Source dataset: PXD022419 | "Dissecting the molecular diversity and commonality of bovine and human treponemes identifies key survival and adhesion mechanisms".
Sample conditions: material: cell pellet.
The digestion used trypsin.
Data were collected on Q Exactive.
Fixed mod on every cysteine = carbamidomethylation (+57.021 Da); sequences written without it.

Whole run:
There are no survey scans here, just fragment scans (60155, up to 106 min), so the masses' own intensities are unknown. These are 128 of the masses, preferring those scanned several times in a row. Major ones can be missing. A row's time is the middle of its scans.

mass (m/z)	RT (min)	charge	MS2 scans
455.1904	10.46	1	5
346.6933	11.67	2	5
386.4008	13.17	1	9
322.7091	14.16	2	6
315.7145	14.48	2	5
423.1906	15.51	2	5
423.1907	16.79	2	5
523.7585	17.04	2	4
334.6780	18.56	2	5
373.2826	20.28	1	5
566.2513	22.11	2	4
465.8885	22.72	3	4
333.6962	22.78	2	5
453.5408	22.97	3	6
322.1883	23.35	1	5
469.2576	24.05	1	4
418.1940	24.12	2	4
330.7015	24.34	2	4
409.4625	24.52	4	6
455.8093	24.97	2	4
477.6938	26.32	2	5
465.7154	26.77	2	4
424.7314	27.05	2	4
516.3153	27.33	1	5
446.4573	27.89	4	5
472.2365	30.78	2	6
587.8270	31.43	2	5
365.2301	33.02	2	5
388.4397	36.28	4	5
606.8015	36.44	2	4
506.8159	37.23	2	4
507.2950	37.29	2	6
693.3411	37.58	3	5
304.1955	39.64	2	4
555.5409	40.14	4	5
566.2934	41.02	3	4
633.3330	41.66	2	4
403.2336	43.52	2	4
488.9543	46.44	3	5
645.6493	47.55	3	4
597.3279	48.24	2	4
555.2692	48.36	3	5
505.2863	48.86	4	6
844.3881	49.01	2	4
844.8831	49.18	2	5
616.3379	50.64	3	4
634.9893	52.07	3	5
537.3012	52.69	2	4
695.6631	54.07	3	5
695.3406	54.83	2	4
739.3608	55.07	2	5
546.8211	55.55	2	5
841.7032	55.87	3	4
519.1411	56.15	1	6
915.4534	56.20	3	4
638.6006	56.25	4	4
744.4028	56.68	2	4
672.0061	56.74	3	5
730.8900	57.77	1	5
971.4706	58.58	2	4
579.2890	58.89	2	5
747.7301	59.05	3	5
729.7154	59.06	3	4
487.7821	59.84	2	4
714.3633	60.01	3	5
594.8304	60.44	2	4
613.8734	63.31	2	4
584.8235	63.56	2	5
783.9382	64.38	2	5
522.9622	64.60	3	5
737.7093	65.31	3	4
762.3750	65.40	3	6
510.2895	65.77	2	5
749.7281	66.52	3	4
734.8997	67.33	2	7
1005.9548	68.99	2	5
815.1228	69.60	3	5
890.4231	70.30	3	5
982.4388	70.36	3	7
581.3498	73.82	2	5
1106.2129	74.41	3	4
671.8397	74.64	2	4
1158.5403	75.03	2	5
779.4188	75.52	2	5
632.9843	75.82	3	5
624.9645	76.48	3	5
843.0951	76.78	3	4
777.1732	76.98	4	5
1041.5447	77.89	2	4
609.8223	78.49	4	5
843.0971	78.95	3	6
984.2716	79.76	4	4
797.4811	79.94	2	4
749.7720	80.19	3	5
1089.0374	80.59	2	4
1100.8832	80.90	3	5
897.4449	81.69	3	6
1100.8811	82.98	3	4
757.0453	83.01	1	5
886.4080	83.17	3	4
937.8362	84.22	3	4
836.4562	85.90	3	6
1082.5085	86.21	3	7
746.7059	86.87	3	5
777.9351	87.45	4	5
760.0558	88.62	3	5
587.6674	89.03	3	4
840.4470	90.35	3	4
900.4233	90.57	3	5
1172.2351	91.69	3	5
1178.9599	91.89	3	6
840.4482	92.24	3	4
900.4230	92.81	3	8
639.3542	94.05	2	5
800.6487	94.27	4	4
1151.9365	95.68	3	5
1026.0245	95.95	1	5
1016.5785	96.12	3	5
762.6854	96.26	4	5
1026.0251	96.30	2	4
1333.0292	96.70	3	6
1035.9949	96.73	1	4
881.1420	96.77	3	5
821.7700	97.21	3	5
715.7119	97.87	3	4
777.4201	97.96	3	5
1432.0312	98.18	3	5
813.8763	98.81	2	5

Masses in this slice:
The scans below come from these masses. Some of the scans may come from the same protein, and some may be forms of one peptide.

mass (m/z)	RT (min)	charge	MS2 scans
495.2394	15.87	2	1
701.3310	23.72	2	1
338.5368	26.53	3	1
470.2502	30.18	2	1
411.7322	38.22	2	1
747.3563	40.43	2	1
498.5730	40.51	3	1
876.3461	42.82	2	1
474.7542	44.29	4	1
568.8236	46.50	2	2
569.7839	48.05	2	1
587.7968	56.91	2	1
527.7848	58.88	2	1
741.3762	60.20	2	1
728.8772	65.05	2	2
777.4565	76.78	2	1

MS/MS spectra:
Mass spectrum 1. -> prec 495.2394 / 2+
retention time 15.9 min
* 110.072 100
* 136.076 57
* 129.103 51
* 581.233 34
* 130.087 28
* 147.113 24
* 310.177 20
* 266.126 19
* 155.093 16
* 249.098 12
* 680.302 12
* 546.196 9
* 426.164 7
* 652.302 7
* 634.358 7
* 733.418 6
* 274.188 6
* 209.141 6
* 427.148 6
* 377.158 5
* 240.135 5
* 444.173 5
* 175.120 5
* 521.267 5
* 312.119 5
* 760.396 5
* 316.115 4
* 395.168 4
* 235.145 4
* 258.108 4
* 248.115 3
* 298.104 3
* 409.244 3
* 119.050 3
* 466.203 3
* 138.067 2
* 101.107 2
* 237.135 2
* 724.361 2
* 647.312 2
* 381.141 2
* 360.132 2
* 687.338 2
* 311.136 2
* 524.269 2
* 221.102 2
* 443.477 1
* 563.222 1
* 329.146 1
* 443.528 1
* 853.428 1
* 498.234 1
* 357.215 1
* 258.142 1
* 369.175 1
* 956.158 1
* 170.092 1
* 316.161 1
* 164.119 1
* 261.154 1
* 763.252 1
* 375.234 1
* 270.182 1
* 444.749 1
Fragment assignments: immonium H (110.072), immonium Y (136.076), y1-H2O (129.103), b5 (581.233), y1-NH3 (130.087), y1 (147.113), y2 (310.177), b2 (266.126), b2-NH3 (249.098), b6 (680.302), a6 (652.302), b3-H2O (377.158), internal QEAD (444.173), internal EAD (316.115), b3 (395.168), internal QE (258.108), b2-H2O (248.115), internal EAD-H2O (298.104), y3 (409.244), b4 (466.203), immonium K (101.107), y6 (724.361), internal QEA-H2O (311.136), y4 (524.269), b5-H2O (563.222), internal QEA (329.146)
Leading candidate: HQEADVYK
How sure: almost certain, 99%
Source protein: Choline/ethanolamine kinase (TPHV1_100007, A0A0B7GT37, Treponema phagedenis)

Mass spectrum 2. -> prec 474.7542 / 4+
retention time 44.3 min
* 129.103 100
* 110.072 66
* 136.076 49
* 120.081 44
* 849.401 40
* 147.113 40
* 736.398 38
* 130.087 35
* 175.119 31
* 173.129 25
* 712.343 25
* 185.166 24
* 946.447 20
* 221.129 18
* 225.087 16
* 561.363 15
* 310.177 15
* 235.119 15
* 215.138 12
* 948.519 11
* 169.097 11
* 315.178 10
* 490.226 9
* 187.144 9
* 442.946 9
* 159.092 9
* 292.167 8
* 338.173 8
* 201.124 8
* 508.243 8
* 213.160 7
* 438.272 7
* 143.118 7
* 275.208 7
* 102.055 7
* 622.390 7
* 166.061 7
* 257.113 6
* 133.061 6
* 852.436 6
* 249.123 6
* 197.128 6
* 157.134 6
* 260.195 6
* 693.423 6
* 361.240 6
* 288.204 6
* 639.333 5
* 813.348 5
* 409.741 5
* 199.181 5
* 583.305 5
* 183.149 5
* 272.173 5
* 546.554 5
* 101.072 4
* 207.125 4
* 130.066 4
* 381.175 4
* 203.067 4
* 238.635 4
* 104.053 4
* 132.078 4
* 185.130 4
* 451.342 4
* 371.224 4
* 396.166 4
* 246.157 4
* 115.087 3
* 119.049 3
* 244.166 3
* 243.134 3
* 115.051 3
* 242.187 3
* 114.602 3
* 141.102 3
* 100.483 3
Fragment assignments: immonium H (110.072), immonium F (120.081), y6 (849.401), y1 (175.119), y5 (712.343), y7 (946.447), immonium E (102.055), b15-H2O++ (852.436), b3-H2O (361.240), y4 (583.305), b4-NH3++ (238.635), internal HNSG (396.166), b2 (242.187)
Leading candidate: KLHNSGITVPHEFNFR
How sure: highly likely, 90%
Source protein: Choline/ethanolamine kinase (TPHV1_100007, A0A0B7GT37, Treponema phagedenis)

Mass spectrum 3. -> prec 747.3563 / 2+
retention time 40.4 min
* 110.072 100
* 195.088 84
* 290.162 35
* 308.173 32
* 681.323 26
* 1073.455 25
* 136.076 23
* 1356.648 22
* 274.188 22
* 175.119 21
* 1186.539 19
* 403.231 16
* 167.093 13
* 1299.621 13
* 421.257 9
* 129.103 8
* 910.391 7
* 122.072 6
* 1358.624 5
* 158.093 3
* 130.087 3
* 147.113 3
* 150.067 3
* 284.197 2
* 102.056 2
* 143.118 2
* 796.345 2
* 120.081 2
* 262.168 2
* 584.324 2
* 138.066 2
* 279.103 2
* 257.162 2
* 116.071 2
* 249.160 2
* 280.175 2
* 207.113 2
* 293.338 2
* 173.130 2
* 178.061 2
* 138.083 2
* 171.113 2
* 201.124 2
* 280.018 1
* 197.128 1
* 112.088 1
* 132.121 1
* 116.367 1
Fragment assignments: immonium H (110.072), b2 (195.088), b3-H2O (290.162), b3 (308.173), y5 (681.323), y8 (1073.455), immonium Y (136.076), y11 (1356.648), y2 (274.188), y1 (175.119), y9 (1186.539), y3 (403.231), a2 (167.093), y10 (1299.621), b4 (421.257), y7 (910.391), y1-NH3 (158.093), internal GIL (284.197), immonium E (102.056), internal GI-CO (143.118), y6 (796.345), b5 (584.324), y2-NH3 (257.162), a3 (280.175), internal GI (171.113), immonium R-NH3 (112.088)
Leading candidate: HGILYNDYDEVR
How sure: almost certain, 99%
Source protein: Choline/ethanolamine kinase (TPHV1_100007, A0A0B7GT37, Treponema phagedenis)

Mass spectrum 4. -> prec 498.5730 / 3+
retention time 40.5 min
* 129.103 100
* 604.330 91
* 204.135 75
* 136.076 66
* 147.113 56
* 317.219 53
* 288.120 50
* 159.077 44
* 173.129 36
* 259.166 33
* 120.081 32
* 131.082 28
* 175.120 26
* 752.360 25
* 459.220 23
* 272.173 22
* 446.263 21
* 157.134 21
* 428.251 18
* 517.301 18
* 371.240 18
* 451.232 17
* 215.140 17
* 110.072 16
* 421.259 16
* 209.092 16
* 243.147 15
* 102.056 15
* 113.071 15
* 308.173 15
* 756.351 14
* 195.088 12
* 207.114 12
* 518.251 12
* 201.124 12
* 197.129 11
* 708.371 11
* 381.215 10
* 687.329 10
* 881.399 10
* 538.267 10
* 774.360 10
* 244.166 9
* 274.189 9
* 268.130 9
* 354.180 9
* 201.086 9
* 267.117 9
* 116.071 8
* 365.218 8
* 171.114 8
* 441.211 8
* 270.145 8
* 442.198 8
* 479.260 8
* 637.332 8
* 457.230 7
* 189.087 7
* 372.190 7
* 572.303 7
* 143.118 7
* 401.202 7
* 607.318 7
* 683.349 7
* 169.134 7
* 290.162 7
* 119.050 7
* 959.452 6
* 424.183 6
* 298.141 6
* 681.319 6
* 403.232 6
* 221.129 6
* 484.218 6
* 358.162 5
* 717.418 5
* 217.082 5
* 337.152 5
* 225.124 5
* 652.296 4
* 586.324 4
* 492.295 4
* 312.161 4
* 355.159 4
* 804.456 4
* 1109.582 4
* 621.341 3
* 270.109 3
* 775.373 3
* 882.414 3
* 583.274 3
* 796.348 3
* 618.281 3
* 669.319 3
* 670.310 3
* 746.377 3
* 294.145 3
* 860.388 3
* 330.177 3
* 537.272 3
The same neutral mass as scan 3, at another charge and at about the same time. The peaks in common include scan 3's b2, b3, b4, y1, y2, y3, y5 and y6.
Fragment assignments: immonium Y (136.076), y1 (175.120), immonium H (110.072), b4 (421.259), immonium E (102.056), b3 (308.173), b2 (195.088), y2 (274.189), b3-H2O (290.162), y5 (681.319), y3 (403.232), y6 (796.348), y11-NH3++ (670.310)
Leading candidate: HGILYNDYDEVR
How sure: highly likely, 90%
Source protein: Choline/ethanolamine kinase (TPHV1_100007, A0A0B7GT37, Treponema phagedenis)
Probable co-eluting peptide: NKESIDSLSAELGK (3+), giving y1 (147.113), y2 (204.135), b2 (243.147), y3 (317.219), b3 (372.190), y4 (446.263), b4 (459.220), y5 (517.301), b5 (572.303), y6 (604.330), b6 (687.329), y7 (717.418)

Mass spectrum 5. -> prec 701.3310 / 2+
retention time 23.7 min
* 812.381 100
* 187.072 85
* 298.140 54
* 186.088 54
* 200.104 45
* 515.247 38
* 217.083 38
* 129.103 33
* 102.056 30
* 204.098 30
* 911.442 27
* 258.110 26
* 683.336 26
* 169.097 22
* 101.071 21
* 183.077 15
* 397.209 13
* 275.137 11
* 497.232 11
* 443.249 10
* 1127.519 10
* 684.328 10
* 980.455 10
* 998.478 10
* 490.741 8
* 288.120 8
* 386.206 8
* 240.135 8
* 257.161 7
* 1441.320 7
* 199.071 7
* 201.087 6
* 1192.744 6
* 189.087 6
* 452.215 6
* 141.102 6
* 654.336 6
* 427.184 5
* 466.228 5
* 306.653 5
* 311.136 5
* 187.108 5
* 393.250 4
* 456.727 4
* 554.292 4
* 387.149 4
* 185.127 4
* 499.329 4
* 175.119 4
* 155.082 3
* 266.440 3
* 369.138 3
Fragment assignments: b7 (812.381), y2-NH3 (187.072), internal EPA (298.140), y2-H2O (186.088), internal AQ (200.104), b4 (515.247), internal SE (217.083), immonium E (102.056), y2 (204.098), b8 (911.442), y3-NH3 (258.110), b6 (683.336), internal PA (169.097), immonium Q (101.071), internal AE-H2O (183.077), internal PAEV (397.209), y3 (275.137), b4-H2O (497.232), b10 (1127.519), b9 (998.478), b9-H2O++ (490.741), internal SEA (288.120), b3 (386.206), b2-NH3 (240.135), b2 (257.161), internal SE-H2O (199.071), internal AE (201.087), internal SE-CO (189.087), internal PA-CO (141.102), internal EEPA (427.184), internal VS (187.108), y4-NH3 (387.149)
Leading candidate: KQEEPAEVSEAQG
How sure: almost certain, 99%
Source protein: RNA-binding protein (FUT82_05415, A0A0B7GU21, Treponema phagedenis)

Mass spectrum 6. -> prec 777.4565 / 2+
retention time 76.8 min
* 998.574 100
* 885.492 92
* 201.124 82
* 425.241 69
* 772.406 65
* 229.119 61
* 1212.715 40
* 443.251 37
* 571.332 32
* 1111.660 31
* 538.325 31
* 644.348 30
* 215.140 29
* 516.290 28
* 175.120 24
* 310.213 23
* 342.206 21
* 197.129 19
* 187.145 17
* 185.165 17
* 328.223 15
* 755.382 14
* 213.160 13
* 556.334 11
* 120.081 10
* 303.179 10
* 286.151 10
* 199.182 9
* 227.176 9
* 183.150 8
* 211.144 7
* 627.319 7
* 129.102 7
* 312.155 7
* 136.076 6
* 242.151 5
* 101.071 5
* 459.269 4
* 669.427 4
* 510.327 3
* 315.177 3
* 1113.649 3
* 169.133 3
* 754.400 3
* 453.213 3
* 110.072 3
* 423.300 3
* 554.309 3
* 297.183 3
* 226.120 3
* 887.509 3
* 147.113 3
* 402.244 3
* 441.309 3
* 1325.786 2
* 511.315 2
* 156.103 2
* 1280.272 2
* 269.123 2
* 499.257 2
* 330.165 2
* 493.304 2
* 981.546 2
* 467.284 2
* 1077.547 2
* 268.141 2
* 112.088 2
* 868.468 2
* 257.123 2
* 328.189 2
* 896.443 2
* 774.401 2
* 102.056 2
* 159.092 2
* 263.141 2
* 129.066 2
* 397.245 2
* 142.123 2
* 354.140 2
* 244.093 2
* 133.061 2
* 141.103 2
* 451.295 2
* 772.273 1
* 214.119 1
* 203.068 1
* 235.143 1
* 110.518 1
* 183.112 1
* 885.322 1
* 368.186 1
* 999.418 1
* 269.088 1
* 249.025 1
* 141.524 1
Fragment assignments: y9 (998.574), y8 (885.492), a2 (201.124), b4-H2O (425.241), y7 (772.406), b2 (229.119), y11 (1212.715), b4 (443.251), y10 (1111.660), b5-H2O (538.325), y6 (644.348), internal IT (215.140), y5 (516.290), y1 (175.120), internal IIT-H2O (310.213), b3 (342.206), internal IT-H2O (197.129), internal IT-CO (187.145), internal IIT (328.223), y7-NH3 (755.382), b5 (556.334), y2 (303.179), y2-NH3 (286.151), internal II-CO (199.182), internal II (227.176), y6-NH3 (627.319), internal IQ (242.151), immonium Q (101.071), y4 (459.269), b6 (669.427), y3 (402.244), internal IITL (441.309), y12 (1325.786), y9-NH3 (981.546), immonium R-NH3 (112.088), y8-NH3 (868.468), internal QQ (257.123), internal GGV (214.119)
Leading candidate: DIITLLIQQGGVQR
How sure: almost certain, 99%
Source protein: RNA-binding protein (FUT82_05415, A0A0B7GU21, Treponema phagedenis)

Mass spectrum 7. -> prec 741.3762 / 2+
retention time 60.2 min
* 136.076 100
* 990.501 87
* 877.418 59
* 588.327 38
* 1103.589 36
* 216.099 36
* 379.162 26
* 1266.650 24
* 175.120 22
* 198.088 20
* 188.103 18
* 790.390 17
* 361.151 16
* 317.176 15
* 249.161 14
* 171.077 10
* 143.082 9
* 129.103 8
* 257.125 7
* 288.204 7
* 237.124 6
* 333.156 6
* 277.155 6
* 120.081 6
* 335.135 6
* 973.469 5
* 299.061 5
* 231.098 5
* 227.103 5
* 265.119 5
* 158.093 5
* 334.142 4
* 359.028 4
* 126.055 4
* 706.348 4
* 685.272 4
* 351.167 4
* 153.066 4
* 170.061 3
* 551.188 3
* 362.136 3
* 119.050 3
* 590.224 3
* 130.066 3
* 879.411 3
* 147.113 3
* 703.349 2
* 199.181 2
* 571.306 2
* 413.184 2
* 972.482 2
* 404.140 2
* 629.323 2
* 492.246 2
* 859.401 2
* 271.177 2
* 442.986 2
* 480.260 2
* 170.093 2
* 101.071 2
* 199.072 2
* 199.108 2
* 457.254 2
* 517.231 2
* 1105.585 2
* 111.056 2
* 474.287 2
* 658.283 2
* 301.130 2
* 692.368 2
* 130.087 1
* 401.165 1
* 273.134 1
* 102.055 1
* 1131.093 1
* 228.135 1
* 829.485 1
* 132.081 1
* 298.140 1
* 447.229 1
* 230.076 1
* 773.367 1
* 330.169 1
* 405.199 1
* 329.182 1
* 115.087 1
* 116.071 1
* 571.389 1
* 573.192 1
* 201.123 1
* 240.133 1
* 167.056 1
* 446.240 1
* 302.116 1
Fragment assignments: immonium Y (136.076), y8 (990.501), y7 (877.418), y4 (588.327), y9 (1103.589), b2 (216.099), b3 (379.162), y10 (1266.650), y1 (175.120), b2-H2O (198.088), a2 (188.103), y6 (790.390), b3-H2O (361.151), internal YI-CO (249.161), y2 (288.204), internal TY-CO (237.124), internal YI (277.155), y8-NH3 (973.469), internal TY (265.119), y1-NH3 (158.093), a3 (351.167), b3-NH3 (362.136), y5 (703.349), y4-NH3 (571.306), internal SSDN (404.140), b4 (492.246), y7-H2O (859.401), y2-NH3 (271.177), b2-NH3 (199.072), y3-NH3 (457.254), y3 (474.287), internal NW (301.130), b6 (692.368), internal NW-CO (273.134), internal DN (230.076), y6-NH3 (773.367), internal LS (201.123)
Leading candidate: NTYILSSDNWLR
How sure: almost certain, 99%
Source protein: Choline/ethanolamine kinase (TPHV1_100007, A0A0B7GT37, Treponema phagedenis)

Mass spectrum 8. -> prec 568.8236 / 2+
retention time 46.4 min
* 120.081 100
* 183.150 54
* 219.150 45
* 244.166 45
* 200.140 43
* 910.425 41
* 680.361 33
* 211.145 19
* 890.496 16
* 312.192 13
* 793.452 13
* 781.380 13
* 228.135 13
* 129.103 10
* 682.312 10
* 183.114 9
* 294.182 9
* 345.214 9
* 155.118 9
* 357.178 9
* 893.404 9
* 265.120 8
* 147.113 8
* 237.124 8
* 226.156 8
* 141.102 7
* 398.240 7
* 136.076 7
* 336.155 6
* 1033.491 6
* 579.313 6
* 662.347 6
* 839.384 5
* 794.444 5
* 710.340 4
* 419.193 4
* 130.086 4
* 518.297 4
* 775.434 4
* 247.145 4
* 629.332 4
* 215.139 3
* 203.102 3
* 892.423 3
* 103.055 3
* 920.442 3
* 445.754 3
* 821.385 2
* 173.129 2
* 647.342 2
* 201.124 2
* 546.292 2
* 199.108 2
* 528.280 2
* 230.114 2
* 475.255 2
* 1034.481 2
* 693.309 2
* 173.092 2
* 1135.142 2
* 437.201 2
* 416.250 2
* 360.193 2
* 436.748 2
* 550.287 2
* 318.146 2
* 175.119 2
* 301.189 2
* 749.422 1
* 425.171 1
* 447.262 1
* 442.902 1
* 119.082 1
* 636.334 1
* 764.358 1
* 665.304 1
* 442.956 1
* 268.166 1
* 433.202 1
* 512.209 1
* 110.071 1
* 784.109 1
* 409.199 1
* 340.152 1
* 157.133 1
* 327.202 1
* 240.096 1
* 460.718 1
Fragment assignments: immonium F (120.081), internal PL-CO (183.150), a2 (219.150), y2 (244.166), y6 (680.361), internal PL (211.145), y8 (890.496), internal PLT (312.192), y7 (793.452), y1-H2O (129.103), internal PLT-H2O (294.182), y3 (345.214), internal TY (265.120), y1 (147.113), internal TY-CO (237.124), y2-H2O (226.156), y4-H2O (398.240), immonium Y (136.076), internal TYA (336.155), y5 (579.313), y6-H2O (662.347), y1-NH3 (130.086), y7-H2O (775.434), b2 (247.145), internal LT (215.139), y8++ (445.754), internal PLTYAT (647.342), internal PLTYA (546.292), internal TP (199.108), internal PLTY (475.255), internal AT (173.092), internal TYAT (437.201), y4 (416.250), y8-H2O++ (436.748), internal TYA-H2O (318.146), y3-H2O (327.202)
Leading candidate: FVPLTYATPK
How sure: almost certain, 99%
Source protein: Choline/ethanolamine kinase (TPHV1_100007, A0A0B7GT37, Treponema phagedenis)

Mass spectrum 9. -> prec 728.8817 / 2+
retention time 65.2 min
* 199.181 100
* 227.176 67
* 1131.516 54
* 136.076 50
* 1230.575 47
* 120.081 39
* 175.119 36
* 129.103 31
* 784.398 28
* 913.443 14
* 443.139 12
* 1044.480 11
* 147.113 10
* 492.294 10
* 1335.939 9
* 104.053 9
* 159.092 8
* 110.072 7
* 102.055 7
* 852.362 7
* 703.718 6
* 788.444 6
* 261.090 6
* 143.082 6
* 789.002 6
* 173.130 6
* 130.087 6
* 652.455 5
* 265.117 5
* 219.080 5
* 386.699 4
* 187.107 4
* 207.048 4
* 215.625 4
Fragment assignments: a2 (199.181), b2 (227.176), y9 (1131.516), immonium Y (136.076), y10 (1230.575), immonium F (120.081), y1 (175.119), y6 (784.398), y7 (913.443), y8 (1044.480), y4 (492.294), immonium M (104.053), immonium E (102.055), internal ME (261.090), internal SM (219.080), internal VS (187.107)
Leading candidate: ILVSMEYEGFLR
How sure: almost certain, 99%
Source protein: Choline/ethanolamine kinase (TPHV1_100007, A0A0B7GT37, Treponema phagedenis)

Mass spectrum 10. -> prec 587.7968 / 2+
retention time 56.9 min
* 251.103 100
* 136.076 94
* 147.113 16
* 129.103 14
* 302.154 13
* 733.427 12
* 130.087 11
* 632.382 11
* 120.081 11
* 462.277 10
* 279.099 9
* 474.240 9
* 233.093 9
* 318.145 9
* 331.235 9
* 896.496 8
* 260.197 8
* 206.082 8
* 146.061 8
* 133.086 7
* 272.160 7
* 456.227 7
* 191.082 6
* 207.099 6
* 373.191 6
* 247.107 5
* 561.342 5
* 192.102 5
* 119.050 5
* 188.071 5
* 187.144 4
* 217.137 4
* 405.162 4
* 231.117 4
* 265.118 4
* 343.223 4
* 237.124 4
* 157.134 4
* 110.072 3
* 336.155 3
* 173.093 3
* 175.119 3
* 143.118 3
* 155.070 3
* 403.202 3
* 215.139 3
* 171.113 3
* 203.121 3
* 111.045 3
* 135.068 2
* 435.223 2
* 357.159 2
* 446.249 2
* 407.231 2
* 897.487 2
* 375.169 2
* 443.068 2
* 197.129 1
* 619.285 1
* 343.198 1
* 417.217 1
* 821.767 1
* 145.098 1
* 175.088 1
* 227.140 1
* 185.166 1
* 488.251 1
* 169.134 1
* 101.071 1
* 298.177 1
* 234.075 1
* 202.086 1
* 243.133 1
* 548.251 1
Fragment assignments: a2 (251.103), immonium Y (136.076), y1 (147.113), y1-H2O (129.103), internal AVM (302.154), y7 (733.427), y1-NH3 (130.087), y6 (632.382), y4 (462.277), b2 (279.099), internal YTA-H2O (318.145), y3 (331.235), y8 (896.496), y2 (260.197), internal TAV (272.160), internal AVMA (373.191), internal YT-H2O (247.107), y5 (561.342), internal VM (231.117), internal YT (265.118), internal YT-CO (237.124), internal YTA (336.155), internal TA (173.093), internal AV-CO (143.118), internal TAVM (403.202), internal AV (171.113), internal VM-CO (203.121), internal YTAV (435.223), internal TA-CO (145.098)
Leading candidate: DYYTAVMAIK
How sure: almost certain, 99%
Source protein: Choline/ethanolamine kinase (TPHV1_100007, A0A0B7GT37, Treponema phagedenis)

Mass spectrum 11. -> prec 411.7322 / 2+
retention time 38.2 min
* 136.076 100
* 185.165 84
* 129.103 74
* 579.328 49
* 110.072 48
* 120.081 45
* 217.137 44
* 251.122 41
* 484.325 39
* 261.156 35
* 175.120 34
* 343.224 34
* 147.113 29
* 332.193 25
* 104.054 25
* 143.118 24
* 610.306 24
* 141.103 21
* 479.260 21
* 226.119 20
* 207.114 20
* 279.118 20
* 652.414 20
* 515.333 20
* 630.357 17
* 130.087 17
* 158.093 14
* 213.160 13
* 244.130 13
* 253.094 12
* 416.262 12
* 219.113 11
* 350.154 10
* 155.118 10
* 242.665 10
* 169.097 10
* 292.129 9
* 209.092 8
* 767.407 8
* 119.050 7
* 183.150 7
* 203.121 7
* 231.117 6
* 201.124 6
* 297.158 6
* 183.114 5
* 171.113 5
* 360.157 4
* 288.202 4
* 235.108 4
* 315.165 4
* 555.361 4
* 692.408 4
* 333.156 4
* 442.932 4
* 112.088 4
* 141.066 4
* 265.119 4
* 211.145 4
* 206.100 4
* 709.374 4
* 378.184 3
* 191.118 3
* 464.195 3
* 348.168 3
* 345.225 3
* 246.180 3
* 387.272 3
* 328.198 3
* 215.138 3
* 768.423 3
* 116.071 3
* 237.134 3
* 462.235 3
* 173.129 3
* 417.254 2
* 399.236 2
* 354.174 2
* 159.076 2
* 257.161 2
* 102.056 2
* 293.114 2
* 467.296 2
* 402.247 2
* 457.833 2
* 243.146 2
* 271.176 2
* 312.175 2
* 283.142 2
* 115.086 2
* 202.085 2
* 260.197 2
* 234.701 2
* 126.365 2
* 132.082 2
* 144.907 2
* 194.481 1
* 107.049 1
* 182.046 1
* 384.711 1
Fragment assignments: a2 (185.165), y1-H2O (129.103), immonium F (120.081), y2 (261.156), y1 (147.113), y3 (332.193), immonium M (104.054), y5 (610.306), y4 (479.260), y1-NH3 (130.087), b2 (213.160), y2-NH3 (244.130), internal MFA (350.154), y3-NH3 (315.165), internal FAN (333.156), y6 (709.374), internal VMF (378.184), internal MFAN (464.195), y4-NH3 (462.235), y2-H2O (243.146)
Leading candidate: LVMFANK
How sure: almost certain, 99%
Source protein: Choline/ethanolamine kinase (TPHV1_100007, A0A0B7GT37, Treponema phagedenis)
Probable co-eluting peptide: AYEVHDLGIGR (3+), giving y1 (175.120), b2 (235.108), y3 (345.225), y4 (402.247), y5 (515.333), y6 (630.357)

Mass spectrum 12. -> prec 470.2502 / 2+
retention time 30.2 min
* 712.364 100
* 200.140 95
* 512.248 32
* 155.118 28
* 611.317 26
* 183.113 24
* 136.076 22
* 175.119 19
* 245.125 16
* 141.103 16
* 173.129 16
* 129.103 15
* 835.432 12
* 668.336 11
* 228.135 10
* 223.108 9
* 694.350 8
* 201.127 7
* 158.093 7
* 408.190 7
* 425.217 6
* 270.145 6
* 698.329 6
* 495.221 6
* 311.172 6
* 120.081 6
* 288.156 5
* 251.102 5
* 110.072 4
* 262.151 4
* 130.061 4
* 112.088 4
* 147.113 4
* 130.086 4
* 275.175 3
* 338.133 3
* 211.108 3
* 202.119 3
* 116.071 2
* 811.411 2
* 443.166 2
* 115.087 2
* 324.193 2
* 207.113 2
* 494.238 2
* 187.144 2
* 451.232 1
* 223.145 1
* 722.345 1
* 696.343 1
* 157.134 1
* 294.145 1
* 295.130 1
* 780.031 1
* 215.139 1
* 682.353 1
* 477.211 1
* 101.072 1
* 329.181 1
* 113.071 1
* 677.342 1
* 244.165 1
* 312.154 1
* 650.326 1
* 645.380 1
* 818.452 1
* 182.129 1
Fragment assignments: y6 (712.364), a2 (200.140), y4 (512.248), y5 (611.317), immonium Y (136.076), y1 (175.119), y2-NH3 (245.125), b2 (228.135), internal SY-CO (223.108), y6-H2O (694.350), y1-NH3 (158.093), y3-NH3 (408.190), y3 (425.217), internal TVS-H2O (270.145), y4-NH3 (495.221), b3-H2O (311.172), internal TVS (288.156), internal SY (251.102), y2 (262.151), immonium R-NH3 (112.088), internal SYS (338.133), b2-NH3 (211.108), y4-H2O (494.238), internal IT-CO (187.144), internal IT (215.139), b3 (329.181), b3-NH3 (312.154)
Leading candidate: NITVSYSR
How sure: almost certain, 99%
Source protein: RNA-binding protein (FUT82_05415, A0A0B7GU21, Treponema phagedenis)

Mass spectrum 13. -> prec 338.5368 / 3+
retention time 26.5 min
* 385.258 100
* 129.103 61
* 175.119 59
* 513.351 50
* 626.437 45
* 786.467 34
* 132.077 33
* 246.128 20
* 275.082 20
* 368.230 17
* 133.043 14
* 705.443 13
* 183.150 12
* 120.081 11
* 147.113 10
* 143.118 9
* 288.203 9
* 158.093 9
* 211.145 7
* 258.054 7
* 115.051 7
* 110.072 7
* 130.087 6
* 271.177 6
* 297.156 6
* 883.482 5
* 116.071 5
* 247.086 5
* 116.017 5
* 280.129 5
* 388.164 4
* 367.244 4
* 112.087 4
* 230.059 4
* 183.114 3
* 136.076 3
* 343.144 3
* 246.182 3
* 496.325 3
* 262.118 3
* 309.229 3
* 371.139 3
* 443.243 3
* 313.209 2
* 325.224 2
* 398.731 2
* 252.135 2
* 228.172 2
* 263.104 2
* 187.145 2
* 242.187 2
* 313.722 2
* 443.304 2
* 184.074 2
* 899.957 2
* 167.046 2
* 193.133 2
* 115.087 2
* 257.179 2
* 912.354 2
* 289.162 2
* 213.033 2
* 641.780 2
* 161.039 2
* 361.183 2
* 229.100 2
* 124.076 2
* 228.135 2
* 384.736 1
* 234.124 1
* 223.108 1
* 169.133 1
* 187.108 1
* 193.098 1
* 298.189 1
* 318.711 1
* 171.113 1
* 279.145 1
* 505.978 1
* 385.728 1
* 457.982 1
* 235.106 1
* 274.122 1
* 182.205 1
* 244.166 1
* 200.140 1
Fragment assignments: y3 (385.258), y1 (175.119), y4 (513.351), y5 (626.437), y6 (786.467), internal CL-CO (246.128), internal NC (275.082), y3-NH3 (368.230), immonium C(cam) (133.043), internal PL-CO (183.150), y2 (288.203), y1-NH3 (158.093), internal PL (211.145), y2-NH3 (271.177), y7-NH3 (883.482), internal NC-CO (247.086), b3 (388.164), y3-H2O (367.244), immonium R-NH3 (112.087), y4-NH3 (496.325), b3-NH3 (371.139), internal LK (242.187), y5++ (313.722), y3++ (193.133), y4++ (257.179), b2 (228.135), internal CL (274.122), a2 (200.140)
Leading candidate: INCLKPLR
How sure: almost certain, 99%
Source protein: Choline/ethanolamine kinase (TPHV1_100007, A0A0B7GT37, Treponema phagedenis)

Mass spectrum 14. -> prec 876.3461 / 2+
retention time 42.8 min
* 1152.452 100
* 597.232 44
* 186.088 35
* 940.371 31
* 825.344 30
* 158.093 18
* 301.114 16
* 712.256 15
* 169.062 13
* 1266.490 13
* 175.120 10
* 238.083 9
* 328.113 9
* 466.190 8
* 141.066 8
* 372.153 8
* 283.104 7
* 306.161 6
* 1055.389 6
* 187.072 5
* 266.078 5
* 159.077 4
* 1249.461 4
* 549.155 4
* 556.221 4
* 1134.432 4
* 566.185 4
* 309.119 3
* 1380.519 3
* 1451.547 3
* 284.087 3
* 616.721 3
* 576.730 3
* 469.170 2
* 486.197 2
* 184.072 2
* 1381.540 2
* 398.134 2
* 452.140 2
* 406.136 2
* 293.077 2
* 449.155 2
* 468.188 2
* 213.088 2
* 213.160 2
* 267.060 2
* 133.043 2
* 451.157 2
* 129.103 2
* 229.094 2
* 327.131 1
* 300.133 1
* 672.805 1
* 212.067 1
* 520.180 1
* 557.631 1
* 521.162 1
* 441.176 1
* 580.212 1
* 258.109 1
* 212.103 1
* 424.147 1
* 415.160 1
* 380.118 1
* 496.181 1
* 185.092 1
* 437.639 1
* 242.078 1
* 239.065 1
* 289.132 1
Fragment assignments: y9 (1152.452), y4 (597.232), b2 (186.088), y7 (940.371), y6 (825.344), a2 (158.093), b3 (301.114), y5 (712.256), b2-NH3 (169.062), y10 (1266.490), y1 (175.120), internal PDD (328.113), y3 (466.190), b4 (372.153), b3-H2O (283.104), y2 (306.161), y8 (1055.389), internal AD (187.072), internal AD-CO (159.077), y10-NH3 (1249.461), y9-H2O (1134.432), b3-NH3 (284.087), y9++ (576.730), b5-NH3 (469.170), b5 (486.197), b5-H2O (468.188), internal PD (213.088), immonium C(cam) (133.043), internal NN (229.094), internal NPD (327.131), internal ANN (300.133), internal NNPD (441.176), y4-NH3 (580.212), internal ADA (258.109), internal NP (212.103), internal DANN (415.160), internal PD-CO (185.092), y2-NH3 (289.132)
Leading candidate: NADANNPDDLDMCMR
How sure: almost certain, 99%
Source protein: Choline/ethanolamine kinase (TPHV1_100007, A0A0B7GT37, Treponema phagedenis)

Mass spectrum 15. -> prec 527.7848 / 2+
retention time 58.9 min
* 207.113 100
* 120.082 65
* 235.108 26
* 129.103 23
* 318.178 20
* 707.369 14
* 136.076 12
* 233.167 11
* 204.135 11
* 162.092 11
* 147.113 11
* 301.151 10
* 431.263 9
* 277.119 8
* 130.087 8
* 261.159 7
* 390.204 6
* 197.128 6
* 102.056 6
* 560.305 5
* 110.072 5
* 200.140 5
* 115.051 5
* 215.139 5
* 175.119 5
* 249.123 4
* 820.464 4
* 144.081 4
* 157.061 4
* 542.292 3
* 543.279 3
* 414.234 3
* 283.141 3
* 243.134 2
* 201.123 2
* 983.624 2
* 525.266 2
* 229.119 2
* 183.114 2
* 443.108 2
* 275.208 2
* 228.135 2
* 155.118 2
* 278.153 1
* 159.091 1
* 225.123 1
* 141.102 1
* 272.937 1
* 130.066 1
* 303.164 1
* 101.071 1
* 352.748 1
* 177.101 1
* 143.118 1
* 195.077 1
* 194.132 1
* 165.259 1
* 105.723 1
Fragment assignments: a2 (207.113), immonium F (120.082), b2 (235.108), y1-H2O (129.103), y3 (318.178), y6 (707.369), internal FL-CO (233.167), y2 (204.135), y1 (147.113), y3-NH3 (301.151), y4 (431.263), internal FE (277.119), y1-NH3 (130.087), internal FL (261.159), internal LFE (390.204), immonium E (102.056), y5 (560.305), internal LN-CO (200.140), internal EL-CO (215.139), internal FE-CO (249.123), y7 (820.464), y5-H2O (542.292), y5-NH3 (543.279), y4-NH3 (414.234), internal EL (243.134), internal LN (228.135), internal EL-H2O (225.123)
Leading candidate: SFLFELNGK
How sure: almost certain, 99%
Source protein: Choline/ethanolamine kinase (TPHV1_100007, A0A0B7GT37, Treponema phagedenis)

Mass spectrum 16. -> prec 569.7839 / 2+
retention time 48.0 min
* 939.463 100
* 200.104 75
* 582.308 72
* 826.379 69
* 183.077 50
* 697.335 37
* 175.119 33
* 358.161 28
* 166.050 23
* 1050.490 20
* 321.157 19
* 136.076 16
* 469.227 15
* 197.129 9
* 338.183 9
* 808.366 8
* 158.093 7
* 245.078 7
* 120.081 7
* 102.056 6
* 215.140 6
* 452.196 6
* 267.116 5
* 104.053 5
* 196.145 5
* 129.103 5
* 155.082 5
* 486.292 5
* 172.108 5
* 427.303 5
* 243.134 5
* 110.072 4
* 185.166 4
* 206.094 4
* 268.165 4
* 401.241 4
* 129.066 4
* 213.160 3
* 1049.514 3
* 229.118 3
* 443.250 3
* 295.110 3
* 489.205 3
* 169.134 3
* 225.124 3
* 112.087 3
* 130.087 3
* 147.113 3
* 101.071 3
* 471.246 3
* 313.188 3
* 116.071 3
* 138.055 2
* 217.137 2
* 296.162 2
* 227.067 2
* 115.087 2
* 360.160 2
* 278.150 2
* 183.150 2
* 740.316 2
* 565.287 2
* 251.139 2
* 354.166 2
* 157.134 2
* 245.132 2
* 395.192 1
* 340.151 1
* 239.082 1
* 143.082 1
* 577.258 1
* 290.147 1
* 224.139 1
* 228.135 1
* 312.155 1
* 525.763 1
Fragment assignments: y7 (939.463), b2 (200.104), y4 (582.308), y6 (826.379), b2-NH3 (183.077), y5 (697.335), y1 (175.119), internal IED (358.161), y8-NH3 (1050.490), y2-NH3 (321.157), immonium Y (136.076), y3 (469.227), y2 (338.183), y6-H2O (808.366), y1-NH3 (158.093), internal ED (245.078), immonium E (102.056), internal IE-CO (215.140), y3-NH3 (452.196), internal MY-CO (267.116), immonium M (104.053), a2 (172.108), internal IE (243.134), y8-H2O (1049.514), internal DL (229.118), internal MY (295.110), internal EDLM (489.205), internal IE-H2O (225.124), immonium R-NH3 (112.087), immonium Q (101.071), internal IEDL (471.246), b3 (313.188), internal LM-CO (217.137), b3-NH3 (296.162), internal ED-H2O (227.067), internal DLM (360.160), y4-NH3 (565.287), internal LM (245.132), internal IED-H2O (340.151)
Leading candidate: AQIEDLMYR
How sure: almost certain, 99%
Source protein: Choline/ethanolamine kinase (TPHV1_100007, A0A0B7GT37, Treponema phagedenis)

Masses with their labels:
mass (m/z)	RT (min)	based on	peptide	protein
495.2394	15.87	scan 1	HQEADVYK	Choline/ethanolamine kinase (A0A0B7GT37)
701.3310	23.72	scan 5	KQEEPAEVSEAQG	RNA-binding protein (A0A0B7GU21)
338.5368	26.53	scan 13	INCLKPLR	Choline/ethanolamine kinase (A0A0B7GT37)
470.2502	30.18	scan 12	NITVSYSR	RNA-binding protein (A0A0B7GU21)
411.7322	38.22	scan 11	LVMFANK	Choline/ethanolamine kinase (A0A0B7GT37)
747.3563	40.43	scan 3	HGILYNDYDEVR	Choline/ethanolamine kinase (A0A0B7GT37)
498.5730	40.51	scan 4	HGILYNDYDEVR	Choline/ethanolamine kinase (A0A0B7GT37)
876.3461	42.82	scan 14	NADANNPDDLDMCMR	Choline/ethanolamine kinase (A0A0B7GT37)
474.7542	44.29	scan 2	KLHNSGITVPHEFNFR	Choline/ethanolamine kinase (A0A0B7GT37)
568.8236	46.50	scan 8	FVPLTYATPK	Choline/ethanolamine kinase (A0A0B7GT37)
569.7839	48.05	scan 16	AQIEDLMYR	Choline/ethanolamine kinase (A0A0B7GT37)
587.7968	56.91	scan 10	DYYTAVMAIK	Choline/ethanolamine kinase (A0A0B7GT37)
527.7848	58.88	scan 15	SFLFELNGK	Choline/ethanolamine kinase (A0A0B7GT37)
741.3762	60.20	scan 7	NTYILSSDNWLR	Choline/ethanolamine kinase (A0A0B7GT37)
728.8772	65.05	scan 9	ILVSMEYEGFLR	Choline/ethanolamine kinase (A0A0B7GT37)
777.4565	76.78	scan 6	DIITLLIQQGGVQR	RNA-binding protein (A0A0B7GU21)

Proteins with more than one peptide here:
- Scans 1, 2, 3, 4, 7, 8, 9, 10, 11, 13, 14, 15 and 16: 12 peptides of Choline/ethanolamine kinase (TPHV1_100007, A0A0B7GT37, Treponema phagedenis). These scans cover residues 40-51, 90-99, 171-182, 273-279, 324-331, 338-346, 364-371, 402-416, 420-435, 449-460, 525-533 and 585-594 of its 599 residues.
- Scans 5, 6 and 12: 3 peptides of RNA-binding protein (FUT82_05415, A0A0B7GU21, Treponema phagedenis). These scans cover residues 114-127 and 165-185 of its 185 residues.